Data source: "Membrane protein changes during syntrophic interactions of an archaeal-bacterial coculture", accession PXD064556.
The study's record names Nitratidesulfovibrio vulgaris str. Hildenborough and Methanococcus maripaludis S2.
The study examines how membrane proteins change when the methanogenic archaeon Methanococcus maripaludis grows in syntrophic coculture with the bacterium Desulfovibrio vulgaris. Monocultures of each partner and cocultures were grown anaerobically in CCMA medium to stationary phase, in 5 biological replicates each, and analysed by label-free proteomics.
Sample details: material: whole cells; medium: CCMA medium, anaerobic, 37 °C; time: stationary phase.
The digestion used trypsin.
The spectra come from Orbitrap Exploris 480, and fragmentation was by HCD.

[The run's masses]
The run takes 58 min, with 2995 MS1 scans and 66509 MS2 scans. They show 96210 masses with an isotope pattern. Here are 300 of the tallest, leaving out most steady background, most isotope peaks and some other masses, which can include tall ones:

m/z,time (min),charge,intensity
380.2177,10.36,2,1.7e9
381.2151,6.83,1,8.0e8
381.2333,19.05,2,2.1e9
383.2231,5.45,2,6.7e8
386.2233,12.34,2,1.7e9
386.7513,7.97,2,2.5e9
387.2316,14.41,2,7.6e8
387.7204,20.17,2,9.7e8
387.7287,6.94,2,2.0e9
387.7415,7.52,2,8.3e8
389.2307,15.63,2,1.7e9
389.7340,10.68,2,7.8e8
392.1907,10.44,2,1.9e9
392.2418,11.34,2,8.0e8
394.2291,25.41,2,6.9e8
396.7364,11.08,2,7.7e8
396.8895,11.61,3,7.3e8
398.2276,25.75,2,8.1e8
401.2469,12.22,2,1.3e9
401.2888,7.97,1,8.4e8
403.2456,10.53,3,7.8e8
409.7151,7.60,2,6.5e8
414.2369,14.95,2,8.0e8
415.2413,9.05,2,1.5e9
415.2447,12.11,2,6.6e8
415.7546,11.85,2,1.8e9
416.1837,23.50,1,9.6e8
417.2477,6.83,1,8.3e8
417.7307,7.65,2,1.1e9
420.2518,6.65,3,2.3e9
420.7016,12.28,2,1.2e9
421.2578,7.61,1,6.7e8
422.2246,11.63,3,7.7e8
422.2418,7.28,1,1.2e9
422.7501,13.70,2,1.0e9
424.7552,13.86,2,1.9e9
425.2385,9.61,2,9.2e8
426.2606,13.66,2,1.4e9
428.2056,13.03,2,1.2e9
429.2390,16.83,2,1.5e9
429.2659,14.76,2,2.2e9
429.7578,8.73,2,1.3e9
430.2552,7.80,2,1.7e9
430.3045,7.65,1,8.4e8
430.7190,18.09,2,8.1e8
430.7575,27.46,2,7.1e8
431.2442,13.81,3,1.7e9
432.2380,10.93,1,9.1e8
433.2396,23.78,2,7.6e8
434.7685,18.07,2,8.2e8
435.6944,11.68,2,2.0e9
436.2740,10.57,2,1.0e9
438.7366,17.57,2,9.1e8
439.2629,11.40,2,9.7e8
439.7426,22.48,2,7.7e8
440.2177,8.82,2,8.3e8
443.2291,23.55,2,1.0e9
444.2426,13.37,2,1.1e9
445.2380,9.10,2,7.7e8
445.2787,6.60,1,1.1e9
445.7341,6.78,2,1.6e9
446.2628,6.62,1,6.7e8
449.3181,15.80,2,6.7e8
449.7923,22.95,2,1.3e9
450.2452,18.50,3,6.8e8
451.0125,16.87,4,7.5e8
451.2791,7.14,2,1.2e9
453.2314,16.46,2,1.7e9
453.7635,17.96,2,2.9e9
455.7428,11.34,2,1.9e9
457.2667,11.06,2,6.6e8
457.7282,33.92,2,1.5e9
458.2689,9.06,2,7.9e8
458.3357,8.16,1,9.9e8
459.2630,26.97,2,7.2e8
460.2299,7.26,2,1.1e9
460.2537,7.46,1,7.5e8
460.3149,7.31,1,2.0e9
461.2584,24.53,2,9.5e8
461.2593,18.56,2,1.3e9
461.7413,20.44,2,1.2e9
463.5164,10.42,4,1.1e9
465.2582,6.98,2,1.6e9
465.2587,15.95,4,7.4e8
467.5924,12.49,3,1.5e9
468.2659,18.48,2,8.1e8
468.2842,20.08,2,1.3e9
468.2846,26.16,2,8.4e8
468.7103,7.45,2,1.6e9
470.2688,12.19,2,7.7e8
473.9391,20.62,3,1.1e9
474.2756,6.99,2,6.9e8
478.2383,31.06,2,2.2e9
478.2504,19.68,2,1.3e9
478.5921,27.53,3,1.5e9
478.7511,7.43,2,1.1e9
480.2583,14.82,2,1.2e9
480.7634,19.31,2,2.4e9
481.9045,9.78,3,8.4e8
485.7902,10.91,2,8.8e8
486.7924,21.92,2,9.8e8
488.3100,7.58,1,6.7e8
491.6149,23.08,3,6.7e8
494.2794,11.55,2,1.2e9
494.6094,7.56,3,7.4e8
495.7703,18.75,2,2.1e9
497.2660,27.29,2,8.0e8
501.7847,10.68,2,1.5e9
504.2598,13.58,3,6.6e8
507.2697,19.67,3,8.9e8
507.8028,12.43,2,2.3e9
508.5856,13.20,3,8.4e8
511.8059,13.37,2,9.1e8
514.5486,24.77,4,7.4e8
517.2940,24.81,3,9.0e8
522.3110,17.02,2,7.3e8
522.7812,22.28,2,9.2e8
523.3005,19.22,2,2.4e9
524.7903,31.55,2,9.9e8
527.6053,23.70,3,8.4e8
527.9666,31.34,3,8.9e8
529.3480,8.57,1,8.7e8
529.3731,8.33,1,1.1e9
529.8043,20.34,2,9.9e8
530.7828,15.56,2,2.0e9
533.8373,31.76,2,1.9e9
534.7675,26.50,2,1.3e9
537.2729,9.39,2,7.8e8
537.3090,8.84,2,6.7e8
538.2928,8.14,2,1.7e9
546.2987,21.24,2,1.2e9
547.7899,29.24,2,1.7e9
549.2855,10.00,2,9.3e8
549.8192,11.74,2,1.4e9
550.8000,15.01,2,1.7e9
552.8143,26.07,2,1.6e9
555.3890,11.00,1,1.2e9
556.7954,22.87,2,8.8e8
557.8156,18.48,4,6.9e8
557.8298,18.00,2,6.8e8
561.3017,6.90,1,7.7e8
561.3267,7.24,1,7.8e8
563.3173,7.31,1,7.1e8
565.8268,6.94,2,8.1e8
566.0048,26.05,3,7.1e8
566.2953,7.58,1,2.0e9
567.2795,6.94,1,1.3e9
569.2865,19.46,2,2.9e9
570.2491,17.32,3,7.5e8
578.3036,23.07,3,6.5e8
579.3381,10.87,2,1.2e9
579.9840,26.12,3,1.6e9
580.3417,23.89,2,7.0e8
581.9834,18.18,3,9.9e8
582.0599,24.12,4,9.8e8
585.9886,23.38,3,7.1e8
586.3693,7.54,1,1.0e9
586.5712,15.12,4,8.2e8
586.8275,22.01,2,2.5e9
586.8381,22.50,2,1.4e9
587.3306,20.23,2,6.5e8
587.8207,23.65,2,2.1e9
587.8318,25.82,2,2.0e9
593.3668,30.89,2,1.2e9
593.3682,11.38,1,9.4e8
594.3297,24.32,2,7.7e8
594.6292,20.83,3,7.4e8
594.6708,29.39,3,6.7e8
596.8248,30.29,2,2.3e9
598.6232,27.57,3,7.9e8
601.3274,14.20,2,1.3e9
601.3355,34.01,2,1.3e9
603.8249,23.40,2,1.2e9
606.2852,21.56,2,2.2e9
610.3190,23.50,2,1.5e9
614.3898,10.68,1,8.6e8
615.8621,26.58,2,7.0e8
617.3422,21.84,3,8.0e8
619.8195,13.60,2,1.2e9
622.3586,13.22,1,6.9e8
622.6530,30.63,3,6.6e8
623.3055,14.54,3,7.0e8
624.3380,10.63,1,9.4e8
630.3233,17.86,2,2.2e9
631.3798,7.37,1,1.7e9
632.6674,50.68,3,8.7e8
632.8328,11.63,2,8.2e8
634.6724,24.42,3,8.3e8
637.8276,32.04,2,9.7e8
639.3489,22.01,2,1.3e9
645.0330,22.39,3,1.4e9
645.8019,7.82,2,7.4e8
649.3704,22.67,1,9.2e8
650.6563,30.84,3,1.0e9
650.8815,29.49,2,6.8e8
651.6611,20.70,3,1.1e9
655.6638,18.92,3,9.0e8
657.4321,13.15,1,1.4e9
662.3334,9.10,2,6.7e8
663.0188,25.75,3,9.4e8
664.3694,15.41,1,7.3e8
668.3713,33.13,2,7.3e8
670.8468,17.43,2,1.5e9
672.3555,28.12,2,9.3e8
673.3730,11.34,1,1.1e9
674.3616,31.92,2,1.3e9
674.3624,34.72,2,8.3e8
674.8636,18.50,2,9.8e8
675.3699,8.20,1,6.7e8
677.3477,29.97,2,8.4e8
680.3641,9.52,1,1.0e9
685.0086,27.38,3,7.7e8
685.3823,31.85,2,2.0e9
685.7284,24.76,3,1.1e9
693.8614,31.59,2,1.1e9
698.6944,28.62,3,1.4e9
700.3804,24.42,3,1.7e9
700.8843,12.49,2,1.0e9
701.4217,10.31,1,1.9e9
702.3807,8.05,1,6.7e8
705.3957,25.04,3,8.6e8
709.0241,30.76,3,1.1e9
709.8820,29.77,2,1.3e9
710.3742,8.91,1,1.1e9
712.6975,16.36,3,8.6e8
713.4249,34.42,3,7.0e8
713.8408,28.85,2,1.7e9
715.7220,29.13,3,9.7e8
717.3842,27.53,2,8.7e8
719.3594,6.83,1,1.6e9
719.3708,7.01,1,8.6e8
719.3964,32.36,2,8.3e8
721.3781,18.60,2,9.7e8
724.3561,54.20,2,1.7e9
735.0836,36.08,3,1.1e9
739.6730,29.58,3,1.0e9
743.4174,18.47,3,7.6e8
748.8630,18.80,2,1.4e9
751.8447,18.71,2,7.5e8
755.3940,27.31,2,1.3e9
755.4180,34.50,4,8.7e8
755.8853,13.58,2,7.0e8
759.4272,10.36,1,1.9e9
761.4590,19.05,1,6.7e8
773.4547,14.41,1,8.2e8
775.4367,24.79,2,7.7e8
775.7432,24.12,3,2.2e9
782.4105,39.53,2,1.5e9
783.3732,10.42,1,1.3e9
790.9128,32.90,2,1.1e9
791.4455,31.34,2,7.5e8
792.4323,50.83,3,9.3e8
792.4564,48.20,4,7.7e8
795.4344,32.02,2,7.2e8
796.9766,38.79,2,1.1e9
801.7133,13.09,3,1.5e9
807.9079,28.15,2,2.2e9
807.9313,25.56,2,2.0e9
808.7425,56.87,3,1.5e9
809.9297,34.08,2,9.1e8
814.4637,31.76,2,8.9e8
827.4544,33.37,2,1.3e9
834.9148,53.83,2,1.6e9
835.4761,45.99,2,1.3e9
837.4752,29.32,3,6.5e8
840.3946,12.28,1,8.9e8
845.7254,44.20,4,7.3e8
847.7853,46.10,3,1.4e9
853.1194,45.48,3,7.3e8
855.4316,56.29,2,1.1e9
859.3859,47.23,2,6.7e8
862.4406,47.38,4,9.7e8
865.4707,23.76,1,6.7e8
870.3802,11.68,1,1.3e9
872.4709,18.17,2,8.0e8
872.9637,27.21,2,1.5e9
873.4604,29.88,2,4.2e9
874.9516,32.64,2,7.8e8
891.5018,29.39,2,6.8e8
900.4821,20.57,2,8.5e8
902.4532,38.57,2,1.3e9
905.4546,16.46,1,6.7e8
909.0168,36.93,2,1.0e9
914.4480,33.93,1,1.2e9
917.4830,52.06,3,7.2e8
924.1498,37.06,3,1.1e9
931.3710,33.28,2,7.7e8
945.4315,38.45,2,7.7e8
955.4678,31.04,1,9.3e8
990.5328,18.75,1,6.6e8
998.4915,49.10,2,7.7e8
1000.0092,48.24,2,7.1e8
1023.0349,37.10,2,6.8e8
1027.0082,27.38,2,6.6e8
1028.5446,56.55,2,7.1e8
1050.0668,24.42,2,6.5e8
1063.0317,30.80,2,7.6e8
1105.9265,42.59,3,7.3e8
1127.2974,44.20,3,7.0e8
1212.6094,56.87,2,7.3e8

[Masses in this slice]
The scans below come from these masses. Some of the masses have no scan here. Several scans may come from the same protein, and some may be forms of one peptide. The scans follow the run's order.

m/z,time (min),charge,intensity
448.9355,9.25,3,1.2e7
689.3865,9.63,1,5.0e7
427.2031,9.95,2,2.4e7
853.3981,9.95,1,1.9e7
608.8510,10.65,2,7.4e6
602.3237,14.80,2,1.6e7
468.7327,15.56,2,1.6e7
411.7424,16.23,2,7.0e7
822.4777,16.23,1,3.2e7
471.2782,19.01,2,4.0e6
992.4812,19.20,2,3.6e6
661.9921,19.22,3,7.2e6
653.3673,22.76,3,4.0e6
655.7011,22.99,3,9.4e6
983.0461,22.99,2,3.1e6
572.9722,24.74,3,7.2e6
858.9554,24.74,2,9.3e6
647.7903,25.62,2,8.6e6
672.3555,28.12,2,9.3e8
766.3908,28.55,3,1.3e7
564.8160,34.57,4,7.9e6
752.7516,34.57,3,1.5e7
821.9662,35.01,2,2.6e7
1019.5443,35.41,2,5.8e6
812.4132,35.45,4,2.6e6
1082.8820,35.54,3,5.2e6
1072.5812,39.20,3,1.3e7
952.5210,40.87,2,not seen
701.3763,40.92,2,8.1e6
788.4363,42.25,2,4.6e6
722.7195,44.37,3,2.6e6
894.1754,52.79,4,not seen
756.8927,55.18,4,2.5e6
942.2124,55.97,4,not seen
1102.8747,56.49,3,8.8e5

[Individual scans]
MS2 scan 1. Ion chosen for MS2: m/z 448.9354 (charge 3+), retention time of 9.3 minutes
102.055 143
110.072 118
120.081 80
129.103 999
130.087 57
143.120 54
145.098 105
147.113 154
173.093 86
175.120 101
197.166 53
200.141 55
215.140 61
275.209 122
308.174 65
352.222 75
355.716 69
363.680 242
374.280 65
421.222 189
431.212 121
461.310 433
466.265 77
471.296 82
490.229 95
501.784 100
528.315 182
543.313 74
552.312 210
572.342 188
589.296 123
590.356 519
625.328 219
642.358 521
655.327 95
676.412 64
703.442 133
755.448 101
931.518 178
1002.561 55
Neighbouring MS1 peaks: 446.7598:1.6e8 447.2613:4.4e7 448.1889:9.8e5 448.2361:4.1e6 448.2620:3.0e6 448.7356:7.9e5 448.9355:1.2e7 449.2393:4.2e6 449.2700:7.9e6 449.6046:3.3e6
Marked peaks: 147.113 y1 | 275.209 y2 | 374.280 y3 | 461.310 y4 | 590.356 y5 | 703.442 y6 | 352.222 y6 2+ | 931.518 y9 | 466.265 y9 2+ | 1002.561 y10 | 501.784 y10 2+ | 552.312 y11 2+ | 471.296 b5 | 528.315 b6 | 642.358 b7 | 755.448 b8 | 129.103 y1-H2O | 130.087 y1-NH3 | 572.342 y5-H2O | 625.328 b7-NH3 | 145.098 TA-CO internal | 173.093 TA internal | 215.140 IT internal | 102.055 imm. E
Peptide matches: {"KITAGGNIESVKK": "confident"}
Protein: Probable GTP 3',8-cyclase (moaA, Q6LZQ3, Methanococcus maripaludis)

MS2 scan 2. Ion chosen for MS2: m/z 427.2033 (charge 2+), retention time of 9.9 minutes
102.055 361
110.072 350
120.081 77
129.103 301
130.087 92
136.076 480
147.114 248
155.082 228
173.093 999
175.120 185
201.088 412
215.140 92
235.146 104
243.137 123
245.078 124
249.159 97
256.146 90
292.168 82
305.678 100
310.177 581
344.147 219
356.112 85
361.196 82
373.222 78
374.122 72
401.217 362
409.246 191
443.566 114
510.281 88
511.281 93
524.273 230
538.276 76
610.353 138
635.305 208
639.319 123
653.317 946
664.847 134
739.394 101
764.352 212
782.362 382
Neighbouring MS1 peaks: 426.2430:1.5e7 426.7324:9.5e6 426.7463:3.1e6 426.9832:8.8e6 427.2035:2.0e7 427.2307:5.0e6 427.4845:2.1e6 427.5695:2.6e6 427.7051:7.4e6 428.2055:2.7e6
Marked peaks: 147.114 y1 | 310.177 y2 | 409.246 y3 | 524.273 y4 | 653.317 y5 | 782.362 y6 | 201.088 b2 | 129.103 y1-H2O | 130.087 y1-NH3 | 292.168 y2-H2O | 635.305 y5-H2O | 764.352 y6-H2O | 173.093 a2 | 245.078 ED internal | 344.147 EDV internal | 356.112 EED-H2O internal | 374.122 EED internal | 102.055 imm. E | 136.076 imm. Y
Peptide matches: {"AEEDVYK": "confident"}
Protein: Small ribosomal subunit protein eS4 (rps4e, P62428, Methanococcus maripaludis)

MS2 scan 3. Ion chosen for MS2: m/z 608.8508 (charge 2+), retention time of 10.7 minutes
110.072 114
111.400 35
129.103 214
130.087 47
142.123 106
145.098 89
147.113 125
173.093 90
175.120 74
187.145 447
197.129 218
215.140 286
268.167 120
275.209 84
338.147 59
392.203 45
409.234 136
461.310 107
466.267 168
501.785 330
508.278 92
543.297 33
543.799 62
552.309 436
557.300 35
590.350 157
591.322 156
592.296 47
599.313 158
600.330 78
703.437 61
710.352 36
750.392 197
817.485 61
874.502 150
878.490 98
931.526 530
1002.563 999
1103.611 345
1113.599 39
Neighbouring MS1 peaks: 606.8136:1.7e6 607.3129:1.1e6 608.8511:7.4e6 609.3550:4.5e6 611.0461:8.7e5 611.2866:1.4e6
Relative to scan 1, the neutral mass is about 128.10 Da lighter. The peaks in common include that scan's y4, y5, y6, y9, y9 2+, y10, y10 2+ and y11 2+.
Marked peaks: 147.113 y1 | 275.209 y2 | 461.310 y4 | 590.350 y5 | 703.437 y6 | 817.485 y7 | 874.502 y8 | 931.526 y9 | 466.267 y9 2+ | 1002.563 y10 | 501.785 y10 2+ | 1103.611 y11 | 552.309 y11 2+ | 215.140 b2 | 129.103 y1-H2O | 130.087 y1-NH3 | 543.799 y11-NH3 2+ | 197.129 b2-H2O | 268.167 b3-H2O | 187.145 a2 | 145.098 TA-CO internal | 173.093 TA internal
Peptide matches: {"ITAGGNIESVKK": "confident"}
Protein: Probable GTP 3',8-cyclase (moaA, Q6LZQ3, Methanococcus maripaludis)

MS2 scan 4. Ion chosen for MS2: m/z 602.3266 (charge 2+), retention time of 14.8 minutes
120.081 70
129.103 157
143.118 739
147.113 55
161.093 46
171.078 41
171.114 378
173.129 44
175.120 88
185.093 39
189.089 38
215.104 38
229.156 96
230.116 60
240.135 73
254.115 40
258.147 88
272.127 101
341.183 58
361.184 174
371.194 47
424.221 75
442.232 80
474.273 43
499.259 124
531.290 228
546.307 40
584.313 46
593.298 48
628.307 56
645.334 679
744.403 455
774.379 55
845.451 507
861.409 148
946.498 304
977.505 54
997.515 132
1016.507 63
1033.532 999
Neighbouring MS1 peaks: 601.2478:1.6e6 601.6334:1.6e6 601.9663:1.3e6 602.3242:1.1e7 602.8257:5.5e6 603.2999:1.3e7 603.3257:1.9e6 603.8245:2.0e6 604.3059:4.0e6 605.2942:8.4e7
Marked peaks: 175.120 y1 | 361.184 y3 | 474.273 y4 | 531.290 y5 | 645.334 y6 | 744.403 y7 | 845.451 y8 | 946.498 y9 | 1033.532 y10 | 171.114 b2 | 258.147 b3 | 628.307 y6-NH3 | 1016.507 y10-NH3 | 240.135 b3-H2O | 341.183 b4-H2O | 442.232 b5-H2O | 143.118 a2 | 161.093 ST-CO internal | 171.078 ST-H2O internal | 189.089 ST internal
Peptide matches: {"AVSTTVNGIGER": "confident"}
Protein: 2-oxosuberate synthase, first step (aksA, Q6M0W5, Methanococcus maripaludis)

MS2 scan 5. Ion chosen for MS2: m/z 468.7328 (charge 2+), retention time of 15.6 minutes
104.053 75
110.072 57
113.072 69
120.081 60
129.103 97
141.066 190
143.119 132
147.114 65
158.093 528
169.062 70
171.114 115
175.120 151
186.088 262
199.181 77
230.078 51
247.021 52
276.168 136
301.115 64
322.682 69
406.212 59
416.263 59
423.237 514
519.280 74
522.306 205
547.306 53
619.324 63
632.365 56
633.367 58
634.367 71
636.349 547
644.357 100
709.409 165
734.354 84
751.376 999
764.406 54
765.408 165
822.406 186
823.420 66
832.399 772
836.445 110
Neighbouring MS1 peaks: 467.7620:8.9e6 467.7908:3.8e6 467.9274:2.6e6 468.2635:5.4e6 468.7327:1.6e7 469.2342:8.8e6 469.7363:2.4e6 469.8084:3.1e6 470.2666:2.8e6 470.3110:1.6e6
Marked peaks: 175.120 y1 | 276.168 y2 | 423.237 y3 | 522.306 y4 | 636.349 y5 | 751.376 y6 | 822.406 y7 | 186.088 b2 | 301.115 b3 | 406.212 y3-NH3 | 619.324 y5-NH3 | 734.354 y6-NH3 | 169.062 b2-NH3 | 158.093 a2 | 230.078 DN internal | 120.081 imm. F
Peptide matches: {"NADNVFTR": "confident"}
Protein: Probable GTP 3',8-cyclase (moaA, Q6LZQ3, Methanococcus maripaludis)

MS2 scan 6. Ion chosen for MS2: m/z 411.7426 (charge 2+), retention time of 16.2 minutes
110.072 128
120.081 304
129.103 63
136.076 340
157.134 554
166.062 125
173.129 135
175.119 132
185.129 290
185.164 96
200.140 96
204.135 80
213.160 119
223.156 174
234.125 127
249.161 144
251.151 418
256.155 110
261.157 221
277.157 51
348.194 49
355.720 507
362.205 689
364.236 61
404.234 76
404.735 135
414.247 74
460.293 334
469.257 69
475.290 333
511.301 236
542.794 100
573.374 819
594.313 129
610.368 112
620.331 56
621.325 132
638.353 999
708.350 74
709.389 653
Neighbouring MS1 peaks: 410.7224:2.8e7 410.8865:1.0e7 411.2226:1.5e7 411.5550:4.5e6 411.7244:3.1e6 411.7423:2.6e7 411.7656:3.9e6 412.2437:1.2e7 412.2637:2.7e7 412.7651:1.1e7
Marked peaks: 204.135 y2 | 261.157 y3 | 362.205 y4 | 475.290 y5 | 638.353 y6 | 709.389 y7 | 185.129 b2 | 348.194 b3 | 129.103 y1-H2O | 621.325 y6-NH3 | 157.134 a2 | 249.161 YI-CO internal | 277.157 YI internal | 136.076 imm. Y
Peptide matches: {"LAYITGGK": "confident"}
Protein: Small ribosomal subunit protein eS4 (rps4e, P62428, Methanococcus maripaludis)

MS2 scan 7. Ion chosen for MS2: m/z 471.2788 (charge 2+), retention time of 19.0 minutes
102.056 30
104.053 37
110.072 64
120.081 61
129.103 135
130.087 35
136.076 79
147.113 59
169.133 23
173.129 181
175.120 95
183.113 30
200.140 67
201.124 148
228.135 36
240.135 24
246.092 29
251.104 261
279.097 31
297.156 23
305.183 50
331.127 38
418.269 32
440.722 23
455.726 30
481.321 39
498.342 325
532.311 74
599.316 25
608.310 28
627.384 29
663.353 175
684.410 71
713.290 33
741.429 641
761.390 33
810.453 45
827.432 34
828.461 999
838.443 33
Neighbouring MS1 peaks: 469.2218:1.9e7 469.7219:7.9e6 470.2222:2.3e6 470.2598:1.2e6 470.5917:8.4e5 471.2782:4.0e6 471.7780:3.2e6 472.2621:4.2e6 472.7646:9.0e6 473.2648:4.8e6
Marked peaks: 175.120 y1 | 498.342 y4 | 627.384 y5 | 684.410 y6 | 741.429 y7 | 828.461 y8 | 201.124 b2 | 481.321 y4-NH3 | 810.453 y8-H2O | 183.113 b2-H2O | 240.135 b3-H2O | 297.156 b4-H2O | 173.129 a2 | 331.127 SGGE internal | 102.056 imm. E
Peptide matches: {"ISGGEPLLR": "confident"}
Protein: Probable GTP 3',8-cyclase (moaA, Q6LZQ3, Methanococcus maripaludis)

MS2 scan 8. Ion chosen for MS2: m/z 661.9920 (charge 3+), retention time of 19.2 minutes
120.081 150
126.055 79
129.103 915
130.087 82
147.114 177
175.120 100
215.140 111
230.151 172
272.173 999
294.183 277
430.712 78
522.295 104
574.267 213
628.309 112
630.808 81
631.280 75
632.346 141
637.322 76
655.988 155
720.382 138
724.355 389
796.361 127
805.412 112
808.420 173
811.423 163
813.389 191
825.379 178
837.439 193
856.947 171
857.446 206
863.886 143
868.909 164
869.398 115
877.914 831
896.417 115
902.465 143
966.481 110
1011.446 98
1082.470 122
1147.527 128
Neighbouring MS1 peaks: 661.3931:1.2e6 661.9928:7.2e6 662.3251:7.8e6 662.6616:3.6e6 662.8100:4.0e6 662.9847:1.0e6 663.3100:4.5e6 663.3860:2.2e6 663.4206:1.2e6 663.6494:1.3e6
Marked peaks: 147.114 y1 | 294.183 y2 | 522.295 y4 | 637.322 y5 | 724.355 y6 | 837.439 y7 | 966.481 y8 | 813.389 y14 2+ | 877.914 y15 2+ | 628.309 y16 3+ | 230.151 b2 | 430.712 b7 2+ | 1147.527 b10 | 574.267 b10 2+ | 630.808 b11 2+ | 796.361 b14 2+ | 129.103 y1-H2O | 130.087 y1-NH3 | 868.909 y15-H2O 2+ | 869.398 y15-NH3 2+ | 655.988 precursor-H2O 3+ | 120.081 imm. F
Peptide matches: {"TKETREDGTEISDEVFK": "confident"}
Protein: 2-oxosuberate synthase, first step (aksA, Q6M0W5, Methanococcus maripaludis)

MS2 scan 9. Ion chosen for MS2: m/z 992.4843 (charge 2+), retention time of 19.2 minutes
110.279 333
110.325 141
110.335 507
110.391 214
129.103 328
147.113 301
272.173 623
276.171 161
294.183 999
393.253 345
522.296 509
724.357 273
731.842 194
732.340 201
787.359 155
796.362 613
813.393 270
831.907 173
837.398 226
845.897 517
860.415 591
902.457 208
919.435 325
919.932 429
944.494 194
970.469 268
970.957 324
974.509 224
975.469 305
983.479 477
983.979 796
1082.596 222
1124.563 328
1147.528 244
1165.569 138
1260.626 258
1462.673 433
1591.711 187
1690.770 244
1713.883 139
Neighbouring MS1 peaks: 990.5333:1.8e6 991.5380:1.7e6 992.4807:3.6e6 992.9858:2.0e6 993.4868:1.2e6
Same neutral mass as scan 8, in a different charge state and at about the same time. The peaks in common include scan 8's b10, b14 2+, y1, y2, y4, y6 and y14 2+.
Marked peaks: 147.113 y1 | 294.183 y2 | 393.253 y3 | 522.296 y4 | 724.357 y6 | 1124.563 y10 | 813.393 y14 2+ | 860.415 b7 | 1147.528 b10 | 1260.626 b11 | 1462.673 b13 | 731.842 b13 2+ | 1591.711 b14 | 796.362 b14 2+ | 1690.770 b15 | 845.897 b15 2+ | 919.435 b16 2+ | 129.103 y1-H2O | 276.171 y2-H2O | 787.359 b14-H2O 2+ | 983.479 precursor-H2O 2+ | 983.979 precursor-NH3 2+ | 732.340 b13 2+ isotope | 919.932 b16 2+ isotope
Peptide matches: {"TKETREDGTEISDEVFK": "confident"}
Protein: 2-oxosuberate synthase, first step (aksA, Q6M0W5, Methanococcus maripaludis)

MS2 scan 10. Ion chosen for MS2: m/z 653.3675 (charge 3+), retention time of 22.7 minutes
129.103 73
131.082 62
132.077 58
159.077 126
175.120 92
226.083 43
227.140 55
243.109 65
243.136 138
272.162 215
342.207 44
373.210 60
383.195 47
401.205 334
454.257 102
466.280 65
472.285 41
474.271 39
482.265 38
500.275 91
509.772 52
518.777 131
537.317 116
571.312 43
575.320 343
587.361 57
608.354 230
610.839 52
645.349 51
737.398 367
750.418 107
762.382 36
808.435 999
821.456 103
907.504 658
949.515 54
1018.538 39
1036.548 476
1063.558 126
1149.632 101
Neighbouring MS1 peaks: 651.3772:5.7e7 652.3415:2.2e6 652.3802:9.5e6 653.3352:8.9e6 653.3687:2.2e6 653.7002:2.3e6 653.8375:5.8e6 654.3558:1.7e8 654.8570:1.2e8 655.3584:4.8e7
Marked peaks: 762.382 y6 | 342.207 b6 2+ | 129.103 y1-H2O
Peptide matches: {"IKQIEAGFPIVSENERK": "possible"}
Protein: 2-oxosuberate synthase, first step (aksA, Q6M0W5, Methanococcus maripaludis), if the peptide is right
Further peaks fit a co-eluting peptide: SALEVAEAAYKR (2+), giving 159.077 b2 | 175.120 y1 | 272.162 b3 | 401.205 b4 | 466.280 y3 | 500.275 b5 | 537.317 y4 | 571.312 b6 | 608.354 y5 | 737.398 y6 | 808.435 y7 | 907.504 y8 | 1036.548 y9 | 1149.632 y10

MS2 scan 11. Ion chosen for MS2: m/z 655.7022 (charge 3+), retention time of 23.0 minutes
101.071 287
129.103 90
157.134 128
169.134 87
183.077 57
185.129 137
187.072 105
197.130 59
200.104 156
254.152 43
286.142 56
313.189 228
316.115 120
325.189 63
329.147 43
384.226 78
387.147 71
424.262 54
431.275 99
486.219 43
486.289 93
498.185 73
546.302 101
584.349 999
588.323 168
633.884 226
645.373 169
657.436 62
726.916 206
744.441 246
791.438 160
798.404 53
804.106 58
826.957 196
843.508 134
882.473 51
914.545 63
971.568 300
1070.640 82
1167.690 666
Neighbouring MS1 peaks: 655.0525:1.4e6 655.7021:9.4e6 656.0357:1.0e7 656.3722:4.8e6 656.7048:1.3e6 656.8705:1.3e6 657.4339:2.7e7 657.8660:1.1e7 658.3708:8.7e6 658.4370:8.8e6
Marked peaks: 431.275 y4 | 546.302 y5 | 645.373 y6 | 744.441 y7 | 843.508 y8 | 914.545 y9 | 971.568 y10 | 486.289 y10 2+ | 1070.640 y11 | 1167.690 y12 | 584.349 y12 2+ | 633.884 y13 2+ | 726.916 y15 2+ | 791.438 y16 2+ | 826.957 y17 2+ | 185.129 b2 | 313.189 b3 | 384.226 b4 | 798.404 b8 | 882.473 y18-NH3 2+ | 157.134 a2 | 169.134 VP-CO internal | 187.072 EG internal | 197.130 VP internal | 200.104 AQ internal | 254.152 PVG internal | 286.142 GEV internal | 316.115 EGE internal | 325.189 PVGA internal | 329.147 QAE internal | 101.071 imm. Q
Peptide matches: {"LAQAEGEVPVGAVVVDKAGR": "confident"}
Protein: tRNA-specific adenosine deaminase (tadA, Q72BV6, Nitratidesulfovibrio vulgaris)

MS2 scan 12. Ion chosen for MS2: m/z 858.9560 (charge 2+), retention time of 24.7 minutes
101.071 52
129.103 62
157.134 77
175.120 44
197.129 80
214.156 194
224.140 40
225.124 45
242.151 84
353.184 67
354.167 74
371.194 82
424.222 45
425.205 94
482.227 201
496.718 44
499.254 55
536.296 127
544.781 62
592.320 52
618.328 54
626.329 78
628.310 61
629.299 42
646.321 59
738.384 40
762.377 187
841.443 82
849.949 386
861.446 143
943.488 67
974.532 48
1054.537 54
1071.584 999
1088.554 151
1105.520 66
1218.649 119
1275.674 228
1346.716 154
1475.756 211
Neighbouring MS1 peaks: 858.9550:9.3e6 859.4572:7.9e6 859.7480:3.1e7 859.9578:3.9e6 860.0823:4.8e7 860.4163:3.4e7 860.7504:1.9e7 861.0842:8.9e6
Marked peaks: 762.377 y6 | 861.446 y7 | 974.532 y8 | 1071.584 y9 | 536.296 y9 2+ | 1218.649 y10 | 1275.674 y11 | 1346.716 y12 | 1475.756 y13 | 738.384 y13 2+ | 242.151 b2 | 371.194 b3 | 499.254 b5 | 646.321 b6 | 129.103 y1-H2O | 224.140 b2-H2O | 225.124 b2-NH3 | 353.184 b3-H2O | 354.167 b3-NH3 | 424.222 b4-H2O | 425.205 b4-NH3 | 482.227 b5-NH3 | 628.310 b6-H2O | 629.299 b6-NH3 | 101.071 a1 | 214.156 a2 | 618.328 a6 | 849.949 precursor-H2O 2+
Peptide matches: {"QIEAGFPIVSENERK": "confident"}
Protein: 2-oxosuberate synthase, first step (aksA, Q6M0W5, Methanococcus maripaludis)

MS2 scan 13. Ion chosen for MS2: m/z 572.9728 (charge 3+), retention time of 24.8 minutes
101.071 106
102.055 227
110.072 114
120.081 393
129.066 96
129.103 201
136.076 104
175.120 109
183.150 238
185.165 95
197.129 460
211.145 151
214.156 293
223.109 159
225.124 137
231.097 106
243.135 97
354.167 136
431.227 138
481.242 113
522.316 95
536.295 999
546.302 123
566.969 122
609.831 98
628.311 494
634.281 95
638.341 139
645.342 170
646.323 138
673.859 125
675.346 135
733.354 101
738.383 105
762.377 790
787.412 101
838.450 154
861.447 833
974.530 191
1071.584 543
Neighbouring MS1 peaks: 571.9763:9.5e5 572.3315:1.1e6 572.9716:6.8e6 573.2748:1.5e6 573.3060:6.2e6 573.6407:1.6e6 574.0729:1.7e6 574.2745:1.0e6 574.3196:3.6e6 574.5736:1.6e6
The same neutral mass as scan 12, in a different charge state and at about the same time. Recurring here: scan 12's b6, y6, y7, y8, y9, y9 2+ and y13 2+.
Marked peaks: 546.302 y4 | 675.346 y5 | 762.377 y6 | 861.447 y7 | 431.227 y7 2+ | 974.530 y8 | 1071.584 y9 | 536.295 y9 2+ | 609.831 y10 2+ | 638.341 y11 2+ | 673.859 y12 2+ | 738.383 y13 2+ | 646.323 b6 | 129.103 y1-H2O | 225.124 b2-NH3 | 354.167 b3-NH3 | 481.242 b5-H2O | 628.311 b6-H2O | 838.450 b8-H2O | 101.071 a1 | 214.156 a2 | 566.969 precursor-H2O 3+ | 129.066 AG internal | 183.150 PI-CO internal | 211.145 PI internal | 243.135 IE internal | 102.055 imm. E | 120.081 imm. F
Peptide matches: {"QIEAGFPIVSENERK": "confident"}
Protein: 2-oxosuberate synthase, first step (aksA, Q6M0W5, Methanococcus maripaludis)

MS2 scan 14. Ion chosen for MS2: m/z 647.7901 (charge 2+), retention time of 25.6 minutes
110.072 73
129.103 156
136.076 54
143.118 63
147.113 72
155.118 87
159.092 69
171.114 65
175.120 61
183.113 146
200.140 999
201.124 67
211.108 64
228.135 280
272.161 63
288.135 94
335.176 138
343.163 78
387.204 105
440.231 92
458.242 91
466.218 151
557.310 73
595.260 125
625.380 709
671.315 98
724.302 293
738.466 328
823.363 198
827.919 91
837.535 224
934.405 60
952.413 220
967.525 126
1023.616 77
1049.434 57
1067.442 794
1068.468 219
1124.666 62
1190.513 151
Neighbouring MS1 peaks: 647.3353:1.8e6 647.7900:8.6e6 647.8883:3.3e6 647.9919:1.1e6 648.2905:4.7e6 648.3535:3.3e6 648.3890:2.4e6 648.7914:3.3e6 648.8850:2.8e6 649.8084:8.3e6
Marked peaks: 147.113 y1 | 335.176 y3 | 466.218 y4 | 595.260 y5 | 724.302 y6 | 952.413 y8 | 1067.442 y9 | 228.135 b2 | 343.163 b3 | 129.103 y1-H2O | 934.405 y8-H2O | 1049.434 y9-H2O | 211.108 b2-NH3 | 200.140 a2
Peptide matches: {"NLDEVEEMGMK": "confident"}
Protein: 2-oxosuberate synthase, first step (aksA, Q6M0W5, Methanococcus maripaludis)

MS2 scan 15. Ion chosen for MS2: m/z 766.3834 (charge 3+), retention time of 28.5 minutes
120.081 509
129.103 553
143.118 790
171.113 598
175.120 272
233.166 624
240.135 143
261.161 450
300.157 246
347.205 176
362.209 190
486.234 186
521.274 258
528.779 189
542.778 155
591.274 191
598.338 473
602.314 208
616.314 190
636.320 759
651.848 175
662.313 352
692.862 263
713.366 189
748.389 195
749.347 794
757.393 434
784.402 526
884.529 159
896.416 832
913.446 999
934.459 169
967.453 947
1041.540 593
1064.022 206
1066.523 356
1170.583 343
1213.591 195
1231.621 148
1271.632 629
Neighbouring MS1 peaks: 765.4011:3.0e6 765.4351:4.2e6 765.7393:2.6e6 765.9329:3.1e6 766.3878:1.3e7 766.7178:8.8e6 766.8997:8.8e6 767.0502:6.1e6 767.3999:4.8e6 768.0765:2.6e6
Marked peaks: 175.120 y1 | 347.205 y3 | 591.274 y5 | 662.313 y6 | 749.347 y7 | 896.416 y8 | 967.453 y9 | 1066.523 y10 | 1213.591 y11 | 1064.022 y19 2+ | 171.113 b2 | 300.157 b3 | 486.234 b9 2+ | 542.778 b10 2+ | 1231.621 b11 | 616.314 b11 2+ | 143.118 a2 | 120.081 imm. F
Peptide matches: {"AVEYAKDHGLFVAFSAEDATR": "confident"}
Protein: 2-oxosuberate synthase, first step (aksA, Q6M0W5, Methanococcus maripaludis)
Further peaks fit a co-eluting peptide: FLTEKEADFLYR (2+), giving 261.161 b2 | 362.209 b3 | 598.338 y4 | 713.366 y5 | 748.389 b6 | 784.402 y6 | 913.446 y7 | 934.459 b8 | 1041.540 y8 | 1170.583 y9 | 1271.632 y10

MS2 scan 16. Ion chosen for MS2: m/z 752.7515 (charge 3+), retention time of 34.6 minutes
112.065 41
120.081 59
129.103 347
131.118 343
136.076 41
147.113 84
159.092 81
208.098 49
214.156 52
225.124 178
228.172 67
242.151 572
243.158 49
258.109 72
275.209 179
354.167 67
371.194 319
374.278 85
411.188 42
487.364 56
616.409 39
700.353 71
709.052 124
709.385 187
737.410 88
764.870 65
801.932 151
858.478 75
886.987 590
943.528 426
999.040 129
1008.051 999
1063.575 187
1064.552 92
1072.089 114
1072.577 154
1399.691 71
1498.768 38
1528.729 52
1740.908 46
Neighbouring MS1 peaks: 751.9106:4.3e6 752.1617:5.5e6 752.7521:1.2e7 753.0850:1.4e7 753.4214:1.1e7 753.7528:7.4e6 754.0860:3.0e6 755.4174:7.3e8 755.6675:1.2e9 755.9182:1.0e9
Marked peaks: 147.113 y1 | 275.209 y2 | 374.278 y3 | 487.364 y4 | 616.409 y5 | 737.410 y12 2+ | 801.932 y13 2+ | 858.478 y14 2+ | 886.987 y15 2+ | 943.528 y16 2+ | 1008.051 y17 2+ | 1072.089 y18 2+ | 242.151 b2 | 371.194 b3 | 129.103 y1-H2O | 999.040 y17-H2O 2+ | 1063.575 y18-NH3 2+ | 225.124 b2-NH3 | 354.167 b3-NH3 | 214.156 a2 | 228.172 VK internal | 258.109 QE internal | 159.092 imm. W
Peptide matches: {"LQELGLEASRDELWEIVKK": "confident"}
Protein: 2-oxosuberate synthase, first step (aksA, Q6M0W5, Methanococcus maripaludis)

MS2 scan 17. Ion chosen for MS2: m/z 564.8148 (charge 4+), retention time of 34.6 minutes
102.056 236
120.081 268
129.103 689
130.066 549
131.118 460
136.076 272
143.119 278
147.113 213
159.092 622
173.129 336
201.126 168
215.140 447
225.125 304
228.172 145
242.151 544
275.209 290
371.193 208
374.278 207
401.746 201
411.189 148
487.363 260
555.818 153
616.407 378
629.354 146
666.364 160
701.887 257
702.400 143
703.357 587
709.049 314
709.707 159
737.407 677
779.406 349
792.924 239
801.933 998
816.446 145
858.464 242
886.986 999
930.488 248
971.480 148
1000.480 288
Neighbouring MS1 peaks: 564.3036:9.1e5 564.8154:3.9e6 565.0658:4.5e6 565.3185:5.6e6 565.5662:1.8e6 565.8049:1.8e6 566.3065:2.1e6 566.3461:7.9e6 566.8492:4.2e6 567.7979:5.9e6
Same neutral mass as scan 16, at another charge and at about the same time. Shared peaks include scan 16's y2, y3, y4, y5, y12 2+, y13 2+, y14 2+ and y15 2+.
Marked peaks: 147.113 y1 | 275.209 y2 | 374.278 y3 | 487.363 y4 | 616.407 y5 | 401.746 y6 2+ | 701.887 y11 2+ | 737.407 y12 2+ | 801.933 y13 2+ | 858.464 y14 2+ | 886.986 y15 2+ | 629.354 y16 3+ | 242.151 b2 | 371.193 b3 | 129.103 y1-H2O | 792.924 y13-H2O 2+ | 225.125 b2-NH3 | 228.172 VK internal | 102.056 imm. E | 159.092 imm. W
Peptide matches: {"LQELGLEASRDELWEIVKK": "confident"}
Protein: 2-oxosuberate synthase, first step (aksA, Q6M0W5, Methanococcus maripaludis)

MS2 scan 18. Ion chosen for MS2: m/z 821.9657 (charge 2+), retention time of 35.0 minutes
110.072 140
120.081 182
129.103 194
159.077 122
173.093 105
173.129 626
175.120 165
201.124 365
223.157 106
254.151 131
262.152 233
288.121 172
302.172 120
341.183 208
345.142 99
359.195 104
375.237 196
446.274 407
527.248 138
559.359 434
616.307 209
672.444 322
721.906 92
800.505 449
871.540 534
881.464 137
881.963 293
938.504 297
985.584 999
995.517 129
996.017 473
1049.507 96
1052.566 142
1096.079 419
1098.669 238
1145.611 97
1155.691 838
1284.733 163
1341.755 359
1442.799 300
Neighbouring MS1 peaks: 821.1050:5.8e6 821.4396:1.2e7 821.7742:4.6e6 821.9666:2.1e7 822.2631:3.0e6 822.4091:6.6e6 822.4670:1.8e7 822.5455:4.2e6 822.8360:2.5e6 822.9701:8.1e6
Marked peaks: 175.120 y1 | 262.152 y2 | 375.237 y3 | 446.274 y4 | 559.359 y5 | 672.444 y6 | 800.505 y7 | 871.540 y8 | 985.584 y9 | 1098.669 y10 | 1155.691 y11 | 1284.733 y12 | 1341.755 y13 | 1442.799 y14 | 721.906 y14 2+ | 201.124 b2 | 302.172 b3 | 359.195 b4 | 341.183 b4-H2O | 527.248 b6-H2O | 173.129 a2 | 159.077 TG internal | 288.121 TGE internal | 345.142 TGEG internal
Peptide matches: {"SITGEGLNAQILALSR": "confident"}
Protein: 2-oxosuberate synthase, first step (aksA, Q6M0W5, Methanococcus maripaludis)

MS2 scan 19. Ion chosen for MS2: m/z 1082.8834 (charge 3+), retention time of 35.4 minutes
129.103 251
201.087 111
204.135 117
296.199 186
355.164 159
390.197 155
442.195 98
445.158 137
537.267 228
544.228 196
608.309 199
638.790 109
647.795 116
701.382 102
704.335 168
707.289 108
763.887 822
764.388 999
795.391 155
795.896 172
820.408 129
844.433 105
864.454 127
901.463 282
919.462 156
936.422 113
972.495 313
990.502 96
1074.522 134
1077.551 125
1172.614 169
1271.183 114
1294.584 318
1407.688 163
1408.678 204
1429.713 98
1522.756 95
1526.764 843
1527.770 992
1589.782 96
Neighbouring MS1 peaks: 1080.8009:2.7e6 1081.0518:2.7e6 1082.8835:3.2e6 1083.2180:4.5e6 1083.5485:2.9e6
Marked peaks: 204.135 y2 | 390.197 y4 | 537.267 y5 | 608.309 y6 | 844.433 y8 | 901.463 y9 | 972.495 y10 | 1172.614 y12 | 1429.713 y14 | 1526.764 y15 | 763.887 y15 2+ | 201.087 b2 | 445.158 b4 | 544.228 b5 | 707.289 b6 | 1294.584 b12 | 647.795 b12 2+ | 704.335 b13 2+ | 129.103 y1-H2O | 638.790 b12-H2O 2+ | 1589.782 b15-H2O | 795.391 b15-H2O 2+ | 355.164 PEQ internal | 442.195 PEQS internal | 764.388 y15 2+ isotope | 795.896 b15-H2O 2+ isotope | 1527.770 y15 isotope
Peptide matches: {"AEEDVYKTGDSVLISIPEQSIAGHVAFGEGK": "confident"}
Protein: Small ribosomal subunit protein eS4 (rps4e, P62428, Methanococcus maripaludis)

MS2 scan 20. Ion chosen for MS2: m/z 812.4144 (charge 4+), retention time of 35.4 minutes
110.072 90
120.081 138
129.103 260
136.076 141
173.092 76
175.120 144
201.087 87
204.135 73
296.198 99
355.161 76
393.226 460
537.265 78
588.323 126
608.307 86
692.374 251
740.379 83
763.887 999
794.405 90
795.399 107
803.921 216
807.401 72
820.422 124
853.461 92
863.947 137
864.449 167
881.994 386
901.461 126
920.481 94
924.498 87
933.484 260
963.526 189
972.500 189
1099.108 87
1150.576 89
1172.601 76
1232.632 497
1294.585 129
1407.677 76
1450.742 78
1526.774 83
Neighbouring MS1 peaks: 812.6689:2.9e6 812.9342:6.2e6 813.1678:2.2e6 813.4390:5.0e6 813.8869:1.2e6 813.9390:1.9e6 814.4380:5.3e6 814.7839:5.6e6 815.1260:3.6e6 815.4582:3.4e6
The same neutral mass as scan 19, at another charge and at about the same time. Recurring here: scan 19's y2, y5, y6, y9, y10, y12, y15 and y15 2+.
Marked peaks: 204.135 y2 | 537.265 y5 | 608.307 y6 | 901.461 y9 | 972.500 y10 | 1172.601 y12 | 1526.774 y15 | 763.887 y15 2+ | 820.422 y16 2+ | 863.947 y17 2+ | 920.481 y18 2+ | 201.087 b2 | 1294.585 b12 | 1407.677 b13 | 129.103 y1-H2O | 1450.742 y28-NH3 2+ | 795.399 b15-H2O 2+ | 173.092 a2 | 355.161 PEQ internal | 110.072 imm. H | 120.081 imm. F | 136.076 imm. Y | 864.449 y17 2+ isotope
Peptide matches: {"AEEDVYKTGDSVLISIPEQSIAGHVAFGEGK": "probable"}
Protein: Small ribosomal subunit protein eS4 (rps4e, P62428, Methanococcus maripaludis)
Further peaks fit a co-eluting peptide: SVSALGRFDLADFAR (2+), giving 175.120 y1 | 393.226 y3 | 692.374 y6 | 807.401 y7 | 933.484 b9 | 1232.632 b12

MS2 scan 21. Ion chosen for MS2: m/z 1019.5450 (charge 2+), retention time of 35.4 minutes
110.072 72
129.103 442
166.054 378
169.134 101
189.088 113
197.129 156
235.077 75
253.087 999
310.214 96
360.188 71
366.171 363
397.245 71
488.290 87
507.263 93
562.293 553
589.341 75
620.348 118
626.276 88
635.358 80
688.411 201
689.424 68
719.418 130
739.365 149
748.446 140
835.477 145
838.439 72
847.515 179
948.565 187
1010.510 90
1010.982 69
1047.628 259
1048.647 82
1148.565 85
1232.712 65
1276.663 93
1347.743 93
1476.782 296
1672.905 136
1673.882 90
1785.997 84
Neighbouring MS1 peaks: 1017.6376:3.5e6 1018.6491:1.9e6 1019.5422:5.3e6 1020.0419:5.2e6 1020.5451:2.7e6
Marked peaks: 166.054 y1 | 253.087 y2 | 366.171 y3 | 562.293 y5 | 589.341 b5 | 688.411 b6 | 835.477 b7 | 948.565 b8 | 1047.628 b9 | 1232.712 b11 | 1347.743 b12 | 1476.782 b13 | 1672.905 b15 | 1785.997 b16 | 189.088 y2-CH4SO | 235.077 y2-H2O | 169.134 PV-CO internal | 197.129 PV internal | 310.214 PVI internal | 397.245 PVIS internal | 488.290 VKPY internal | 507.263 PYVF internal | 620.348 PYVFI internal | 719.418 PYVFIV internal
Peptide matches: {"TVKPYVFIVGQDEPVISM[Oxidation]": "probable"}
Protein: Small ribosomal subunit protein eS4 (rps4e, P62428, Methanococcus maripaludis)

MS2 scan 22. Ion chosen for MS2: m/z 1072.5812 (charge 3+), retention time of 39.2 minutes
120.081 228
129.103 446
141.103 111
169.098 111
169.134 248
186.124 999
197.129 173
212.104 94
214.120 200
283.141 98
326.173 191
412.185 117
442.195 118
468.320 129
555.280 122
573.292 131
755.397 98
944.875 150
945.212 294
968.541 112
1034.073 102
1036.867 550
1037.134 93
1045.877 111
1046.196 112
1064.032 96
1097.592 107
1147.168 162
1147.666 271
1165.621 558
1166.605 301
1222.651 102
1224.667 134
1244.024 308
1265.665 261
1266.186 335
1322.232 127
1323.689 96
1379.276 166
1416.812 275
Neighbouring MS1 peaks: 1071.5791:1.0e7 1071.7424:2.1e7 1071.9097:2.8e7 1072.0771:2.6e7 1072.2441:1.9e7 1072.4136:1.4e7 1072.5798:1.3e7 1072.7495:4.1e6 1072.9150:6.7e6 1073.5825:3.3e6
Marked peaks: 1165.621 y23 2+ | 1265.665 y25 2+ | 1322.232 y26 2+ | 573.292 b6 | 129.103 y1-H2O | 186.124 y2-H2O | 1323.689 y13-NH3 | 442.195 b5-H2O | 555.280 b6-H2O | 755.397 b8-H2O | 1222.651 b12-H2O | 120.081 imm. F
Peptide matches: {"TGDSVLISIPEQSIAGHVAFGEGKLAYITGGK": "possible"}
Protein: Small ribosomal subunit protein eS4 (rps4e, P62428, Methanococcus maripaludis), if the peptide is right

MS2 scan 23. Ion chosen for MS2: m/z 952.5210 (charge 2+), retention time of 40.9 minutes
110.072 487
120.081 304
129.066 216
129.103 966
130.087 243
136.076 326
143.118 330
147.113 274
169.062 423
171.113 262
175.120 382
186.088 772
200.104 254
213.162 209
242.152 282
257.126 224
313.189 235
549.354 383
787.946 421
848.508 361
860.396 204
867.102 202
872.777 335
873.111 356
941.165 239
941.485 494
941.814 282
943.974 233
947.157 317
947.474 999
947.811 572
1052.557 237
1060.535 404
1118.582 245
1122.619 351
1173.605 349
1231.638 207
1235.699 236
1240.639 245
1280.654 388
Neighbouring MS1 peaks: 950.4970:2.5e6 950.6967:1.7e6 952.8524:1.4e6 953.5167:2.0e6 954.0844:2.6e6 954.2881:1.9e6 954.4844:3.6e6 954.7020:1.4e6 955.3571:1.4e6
Marked peaks: 147.113 y1 | 1122.619 y9 | 1235.699 y10 | 787.946 y13 2+ | 129.103 y1-H2O | 130.087 y1-NH3 | 136.076 imm. Y
Peptide matches: {"TDLPEIISYIKNEQIK": "probable"}
Protein: Probable GTP 3',8-cyclase (moaA, Q6LZQ3, Methanococcus maripaludis)

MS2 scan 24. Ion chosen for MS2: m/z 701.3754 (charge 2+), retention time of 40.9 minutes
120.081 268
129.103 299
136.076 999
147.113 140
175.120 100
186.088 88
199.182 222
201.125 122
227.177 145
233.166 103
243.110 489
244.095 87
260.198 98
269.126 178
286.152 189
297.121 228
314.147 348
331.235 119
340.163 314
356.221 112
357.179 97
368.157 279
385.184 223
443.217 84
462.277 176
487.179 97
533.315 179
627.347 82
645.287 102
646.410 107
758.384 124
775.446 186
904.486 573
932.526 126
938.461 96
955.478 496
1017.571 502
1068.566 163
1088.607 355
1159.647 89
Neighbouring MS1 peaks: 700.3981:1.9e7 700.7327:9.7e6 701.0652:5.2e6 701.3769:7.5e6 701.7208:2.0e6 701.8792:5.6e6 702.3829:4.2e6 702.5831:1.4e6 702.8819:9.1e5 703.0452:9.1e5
Marked peaks: 147.113 y1 | 260.198 y2 | 331.235 y3 | 462.277 y4 | 533.315 y5 | 775.446 y7 | 904.486 y8 | 1017.571 y9 | 1088.607 y10 | 1159.647 y11 | 243.110 b3 | 314.147 b4 | 385.184 b5 | 129.103 y1-H2O | 297.121 b4-NH3 | 368.157 b5-NH3 | 286.152 a4 | 186.088 NA internal | 443.217 AIEE internal
Peptide matches: {"AGNAAIEEIAMALK": "confident"}
Protein: 2-oxosuberate synthase, first step (aksA, Q6M0W5, Methanococcus maripaludis)

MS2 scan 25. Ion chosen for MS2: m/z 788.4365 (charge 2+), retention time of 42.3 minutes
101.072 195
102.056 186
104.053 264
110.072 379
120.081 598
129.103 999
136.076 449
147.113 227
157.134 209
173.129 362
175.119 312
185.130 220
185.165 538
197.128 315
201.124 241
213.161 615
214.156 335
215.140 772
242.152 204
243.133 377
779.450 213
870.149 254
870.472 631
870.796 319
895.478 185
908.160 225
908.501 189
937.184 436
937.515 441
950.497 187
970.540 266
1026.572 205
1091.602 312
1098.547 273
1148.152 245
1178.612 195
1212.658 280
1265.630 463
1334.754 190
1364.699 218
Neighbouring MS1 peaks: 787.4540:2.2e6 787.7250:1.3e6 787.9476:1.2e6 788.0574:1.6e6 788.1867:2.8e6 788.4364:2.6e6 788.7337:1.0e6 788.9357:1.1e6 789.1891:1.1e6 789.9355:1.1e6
Marked peaks: nothing assigned
Peptide matches: not identified

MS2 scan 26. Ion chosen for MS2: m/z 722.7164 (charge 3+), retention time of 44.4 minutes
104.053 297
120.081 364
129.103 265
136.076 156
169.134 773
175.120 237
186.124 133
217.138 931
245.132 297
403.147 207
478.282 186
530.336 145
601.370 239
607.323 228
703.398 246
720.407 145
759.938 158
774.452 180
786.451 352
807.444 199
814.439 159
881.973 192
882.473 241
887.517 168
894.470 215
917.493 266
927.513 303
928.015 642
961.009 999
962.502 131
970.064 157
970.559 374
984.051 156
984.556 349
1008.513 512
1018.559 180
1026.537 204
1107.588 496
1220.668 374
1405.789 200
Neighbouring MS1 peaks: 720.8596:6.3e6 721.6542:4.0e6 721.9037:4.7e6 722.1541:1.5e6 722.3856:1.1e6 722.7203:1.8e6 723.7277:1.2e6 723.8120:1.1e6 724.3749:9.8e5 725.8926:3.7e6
Marked peaks: 175.120 y1 | 478.282 y4 | 607.323 y5 | 720.407 y6 | 807.444 y7 | 894.470 y8 | 1008.513 y9 | 1107.588 y10 | 1220.668 y11 | 1405.789 y13 | 703.398 y13 2+ | 759.938 y14 2+ | 881.973 y16 2+ | 917.493 y17 2+ | 961.009 y18 2+ | 1026.537 y19 2+ | 245.132 b2 | 217.138 a2 | 186.124 GK internal | 403.147 SADE internal | 104.053 imm. M | 120.081 imm. F | 882.473 y16 2+ isotope
Peptide matches: {"LMSADEIGKIVNSSLEFGVR picked at isotope +1": "confident"}
Protein: Probable GTP 3',8-cyclase (moaA, Q6LZQ3, Methanococcus maripaludis)

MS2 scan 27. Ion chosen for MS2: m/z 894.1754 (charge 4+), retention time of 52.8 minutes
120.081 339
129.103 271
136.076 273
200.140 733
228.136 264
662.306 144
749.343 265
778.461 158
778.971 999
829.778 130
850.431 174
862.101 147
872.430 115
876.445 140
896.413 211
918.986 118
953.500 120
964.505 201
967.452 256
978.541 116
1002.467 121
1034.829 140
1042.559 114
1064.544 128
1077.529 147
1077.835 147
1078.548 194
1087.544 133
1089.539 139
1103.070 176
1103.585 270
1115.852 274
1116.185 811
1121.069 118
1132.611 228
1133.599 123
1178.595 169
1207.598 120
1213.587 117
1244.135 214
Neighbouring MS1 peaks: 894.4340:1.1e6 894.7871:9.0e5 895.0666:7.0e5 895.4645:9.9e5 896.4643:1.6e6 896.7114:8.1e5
Marked peaks: 662.306 y6 | 749.343 y7 | 896.413 y8 | 967.452 y9 | 1213.587 y11 | 1115.852 y30 3+ | 228.136 b2 | 200.140 a2 | 120.081 imm. F | 136.076 imm. Y | 1116.185 y30 3+ isotope
Peptide matches: {"NLDEVEEMGMKAVEYAKDHGLFVAFSAEDATR picked at isotope +1": "possible"}
Protein: 2-oxosuberate synthase, first step (aksA, Q6M0W5, Methanococcus maripaludis), if the peptide is right

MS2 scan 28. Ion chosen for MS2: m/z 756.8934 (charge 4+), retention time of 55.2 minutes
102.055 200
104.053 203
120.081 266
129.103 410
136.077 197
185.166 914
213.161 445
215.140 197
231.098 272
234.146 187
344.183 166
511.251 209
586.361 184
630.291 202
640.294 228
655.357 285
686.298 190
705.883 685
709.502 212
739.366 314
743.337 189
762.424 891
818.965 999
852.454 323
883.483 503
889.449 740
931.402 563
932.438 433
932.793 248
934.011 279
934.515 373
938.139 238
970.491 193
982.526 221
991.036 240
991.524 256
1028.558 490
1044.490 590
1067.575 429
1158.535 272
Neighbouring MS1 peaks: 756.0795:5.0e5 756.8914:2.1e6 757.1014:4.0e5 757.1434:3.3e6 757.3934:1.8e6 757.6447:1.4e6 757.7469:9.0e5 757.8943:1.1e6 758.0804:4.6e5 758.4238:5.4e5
Marked peaks: 234.146 y2 | 511.251 y4 | 640.294 y5 | 739.366 y6 | 852.454 y7 | 1067.575 y9 | 655.357 y11 2+ | 705.883 y12 2+ | 762.424 y13 2+ | 818.965 y14 2+ | 883.483 y15 2+ | 934.011 y16 2+ | 991.036 y17 2+ | 938.139 y24 3+ | 213.161 b2 | 743.337 b6 | 931.402 b8 | 1044.490 b9 | 1158.535 b10 | 630.291 b11 2+ | 129.103 y1-H2O | 982.526 y17-NH3 2+ | 686.298 b12-NH3 2+ | 970.491 b17-H2O 2+ | 185.166 a2 | 215.140 LT internal | 231.098 TE internal | 344.183 TEI internal | 102.055 imm. E | 104.053 imm. M | 136.077 imm. Y | 934.515 y16 2+ isotope
Peptide matches: {"VLYDHDMGLNTEILTEISKLVENYSK": "confident"}
Protein: 2-oxosuberate synthase, first step (aksA, Q6M0W5, Methanococcus maripaludis)

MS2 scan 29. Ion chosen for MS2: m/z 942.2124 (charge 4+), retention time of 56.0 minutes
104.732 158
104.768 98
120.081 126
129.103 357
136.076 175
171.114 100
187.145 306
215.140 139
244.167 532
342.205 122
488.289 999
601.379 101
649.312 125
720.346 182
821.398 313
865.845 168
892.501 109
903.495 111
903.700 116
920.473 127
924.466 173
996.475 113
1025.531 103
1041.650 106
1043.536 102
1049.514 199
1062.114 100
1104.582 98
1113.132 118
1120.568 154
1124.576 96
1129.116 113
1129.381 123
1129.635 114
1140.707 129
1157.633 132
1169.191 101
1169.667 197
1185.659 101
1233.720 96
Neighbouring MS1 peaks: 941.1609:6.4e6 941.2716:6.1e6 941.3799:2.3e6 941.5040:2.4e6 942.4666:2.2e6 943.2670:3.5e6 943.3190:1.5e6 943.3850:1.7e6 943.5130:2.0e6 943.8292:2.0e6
Marked peaks: nothing assigned
Peptide matches: no peptide assigned

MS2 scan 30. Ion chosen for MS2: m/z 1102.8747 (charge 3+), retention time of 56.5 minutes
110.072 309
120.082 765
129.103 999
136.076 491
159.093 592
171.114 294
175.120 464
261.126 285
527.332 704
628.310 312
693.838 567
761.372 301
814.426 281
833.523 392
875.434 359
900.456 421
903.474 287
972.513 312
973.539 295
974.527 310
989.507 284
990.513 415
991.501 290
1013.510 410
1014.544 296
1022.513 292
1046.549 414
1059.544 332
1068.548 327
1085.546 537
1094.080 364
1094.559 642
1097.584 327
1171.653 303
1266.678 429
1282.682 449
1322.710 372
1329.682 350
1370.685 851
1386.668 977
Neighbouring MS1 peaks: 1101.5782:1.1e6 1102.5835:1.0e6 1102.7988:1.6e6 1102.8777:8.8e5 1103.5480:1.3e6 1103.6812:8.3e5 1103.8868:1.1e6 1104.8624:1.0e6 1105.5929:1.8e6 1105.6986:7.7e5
Marked peaks: nothing assigned
Peptide matches: unassigned

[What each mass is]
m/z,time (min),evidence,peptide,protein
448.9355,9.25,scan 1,KITAGGNIESVKK,moaA
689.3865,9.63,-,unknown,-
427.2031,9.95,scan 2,AEEDVYK,rps4e
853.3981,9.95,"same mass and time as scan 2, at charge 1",AEEDVYK,rps4e
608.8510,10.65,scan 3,ITAGGNIESVKK,moaA
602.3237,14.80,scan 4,AVSTTVNGIGER,aksA
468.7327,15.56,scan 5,NADNVFTR,moaA
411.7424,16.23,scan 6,LAYITGGK,rps4e
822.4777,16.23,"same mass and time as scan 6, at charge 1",LAYITGGK,rps4e
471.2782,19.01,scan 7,ISGGEPLLR,moaA
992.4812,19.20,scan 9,TKETREDGTEISDEVFK,aksA
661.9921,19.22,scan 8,TKETREDGTEISDEVFK,aksA
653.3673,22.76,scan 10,IKQIEAGFPIVSENERK (uncertain),"aksA, if the peptide is right"
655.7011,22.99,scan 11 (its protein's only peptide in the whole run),LAQAEGEVPVGAVVVDKAGR,tadA (rests on one peptide)
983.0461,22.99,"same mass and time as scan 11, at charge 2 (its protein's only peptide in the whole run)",LAQAEGEVPVGAVVVDKAGR,tadA (rests on one peptide)
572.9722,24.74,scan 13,QIEAGFPIVSENERK,aksA
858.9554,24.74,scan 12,QIEAGFPIVSENERK,aksA
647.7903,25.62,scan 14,NLDEVEEMGMK,aksA
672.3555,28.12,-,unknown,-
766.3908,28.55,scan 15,AVEYAKDHGLFVAFSAEDATR,aksA
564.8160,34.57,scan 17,LQELGLEASRDELWEIVKK,aksA
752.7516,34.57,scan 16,LQELGLEASRDELWEIVKK,aksA
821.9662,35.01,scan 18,SITGEGLNAQILALSR,aksA
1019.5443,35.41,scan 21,TVKPYVFIVGQDEPVISM[Oxidation],rps4e
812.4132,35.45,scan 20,AEEDVYKTGDSVLISIPEQSIAGHVAFGEGK,rps4e
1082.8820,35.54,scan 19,AEEDVYKTGDSVLISIPEQSIAGHVAFGEGK,rps4e
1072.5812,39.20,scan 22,TGDSVLISIPEQSIAGHVAFGEGKLAYITGGK (uncertain),"rps4e, if the peptide is right"
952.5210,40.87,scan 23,TDLPEIISYIKNEQIK,moaA
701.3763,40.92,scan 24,AGNAAIEEIAMALK,aksA
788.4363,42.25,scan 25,unknown,-
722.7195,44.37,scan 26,LMSADEIGKIVNSSLEFGVR picked at isotope +1,moaA
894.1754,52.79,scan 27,NLDEVEEMGMKAVEYAKDHGLFVAFSAEDATR picked at isotope +1 (uncertain),"aksA, if the peptide is right"
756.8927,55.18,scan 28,VLYDHDMGLNTEILTEISKLVENYSK,aksA
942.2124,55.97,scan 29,unknown,-
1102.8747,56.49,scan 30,unknown,-

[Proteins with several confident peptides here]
- Scans 1, 3, 5, 7, 23 and 26: 6 peptides of Probable GTP 3',8-cyclase (moaA, Q6LZQ3, Methanococcus maripaludis). These scans cover residues 39-58, 62-86, 126-138 and 208-215 of its 297 residues.
- Scans 2, 6, 19, 20 and 21: 4 peptides of Small ribosomal subunit protein eS4 (rps4e, P62428, Methanococcus maripaludis). These scans cover residues 156-194 and 227-244 of its 244 residues. Scan 22 may belong here too.
- Scans 4, 8, 9, 12, 13, 14, 15, 16, 17, 18, 24 and 28: 9 peptides of 2-oxosuberate synthase, first step (aksA, Q6M0W5, Methanococcus maripaludis). These scans cover residues 55-69, 73-88, 123-154, 230-281 and 343-378 of its 386 residues. Scans 10 and 27 may belong here too.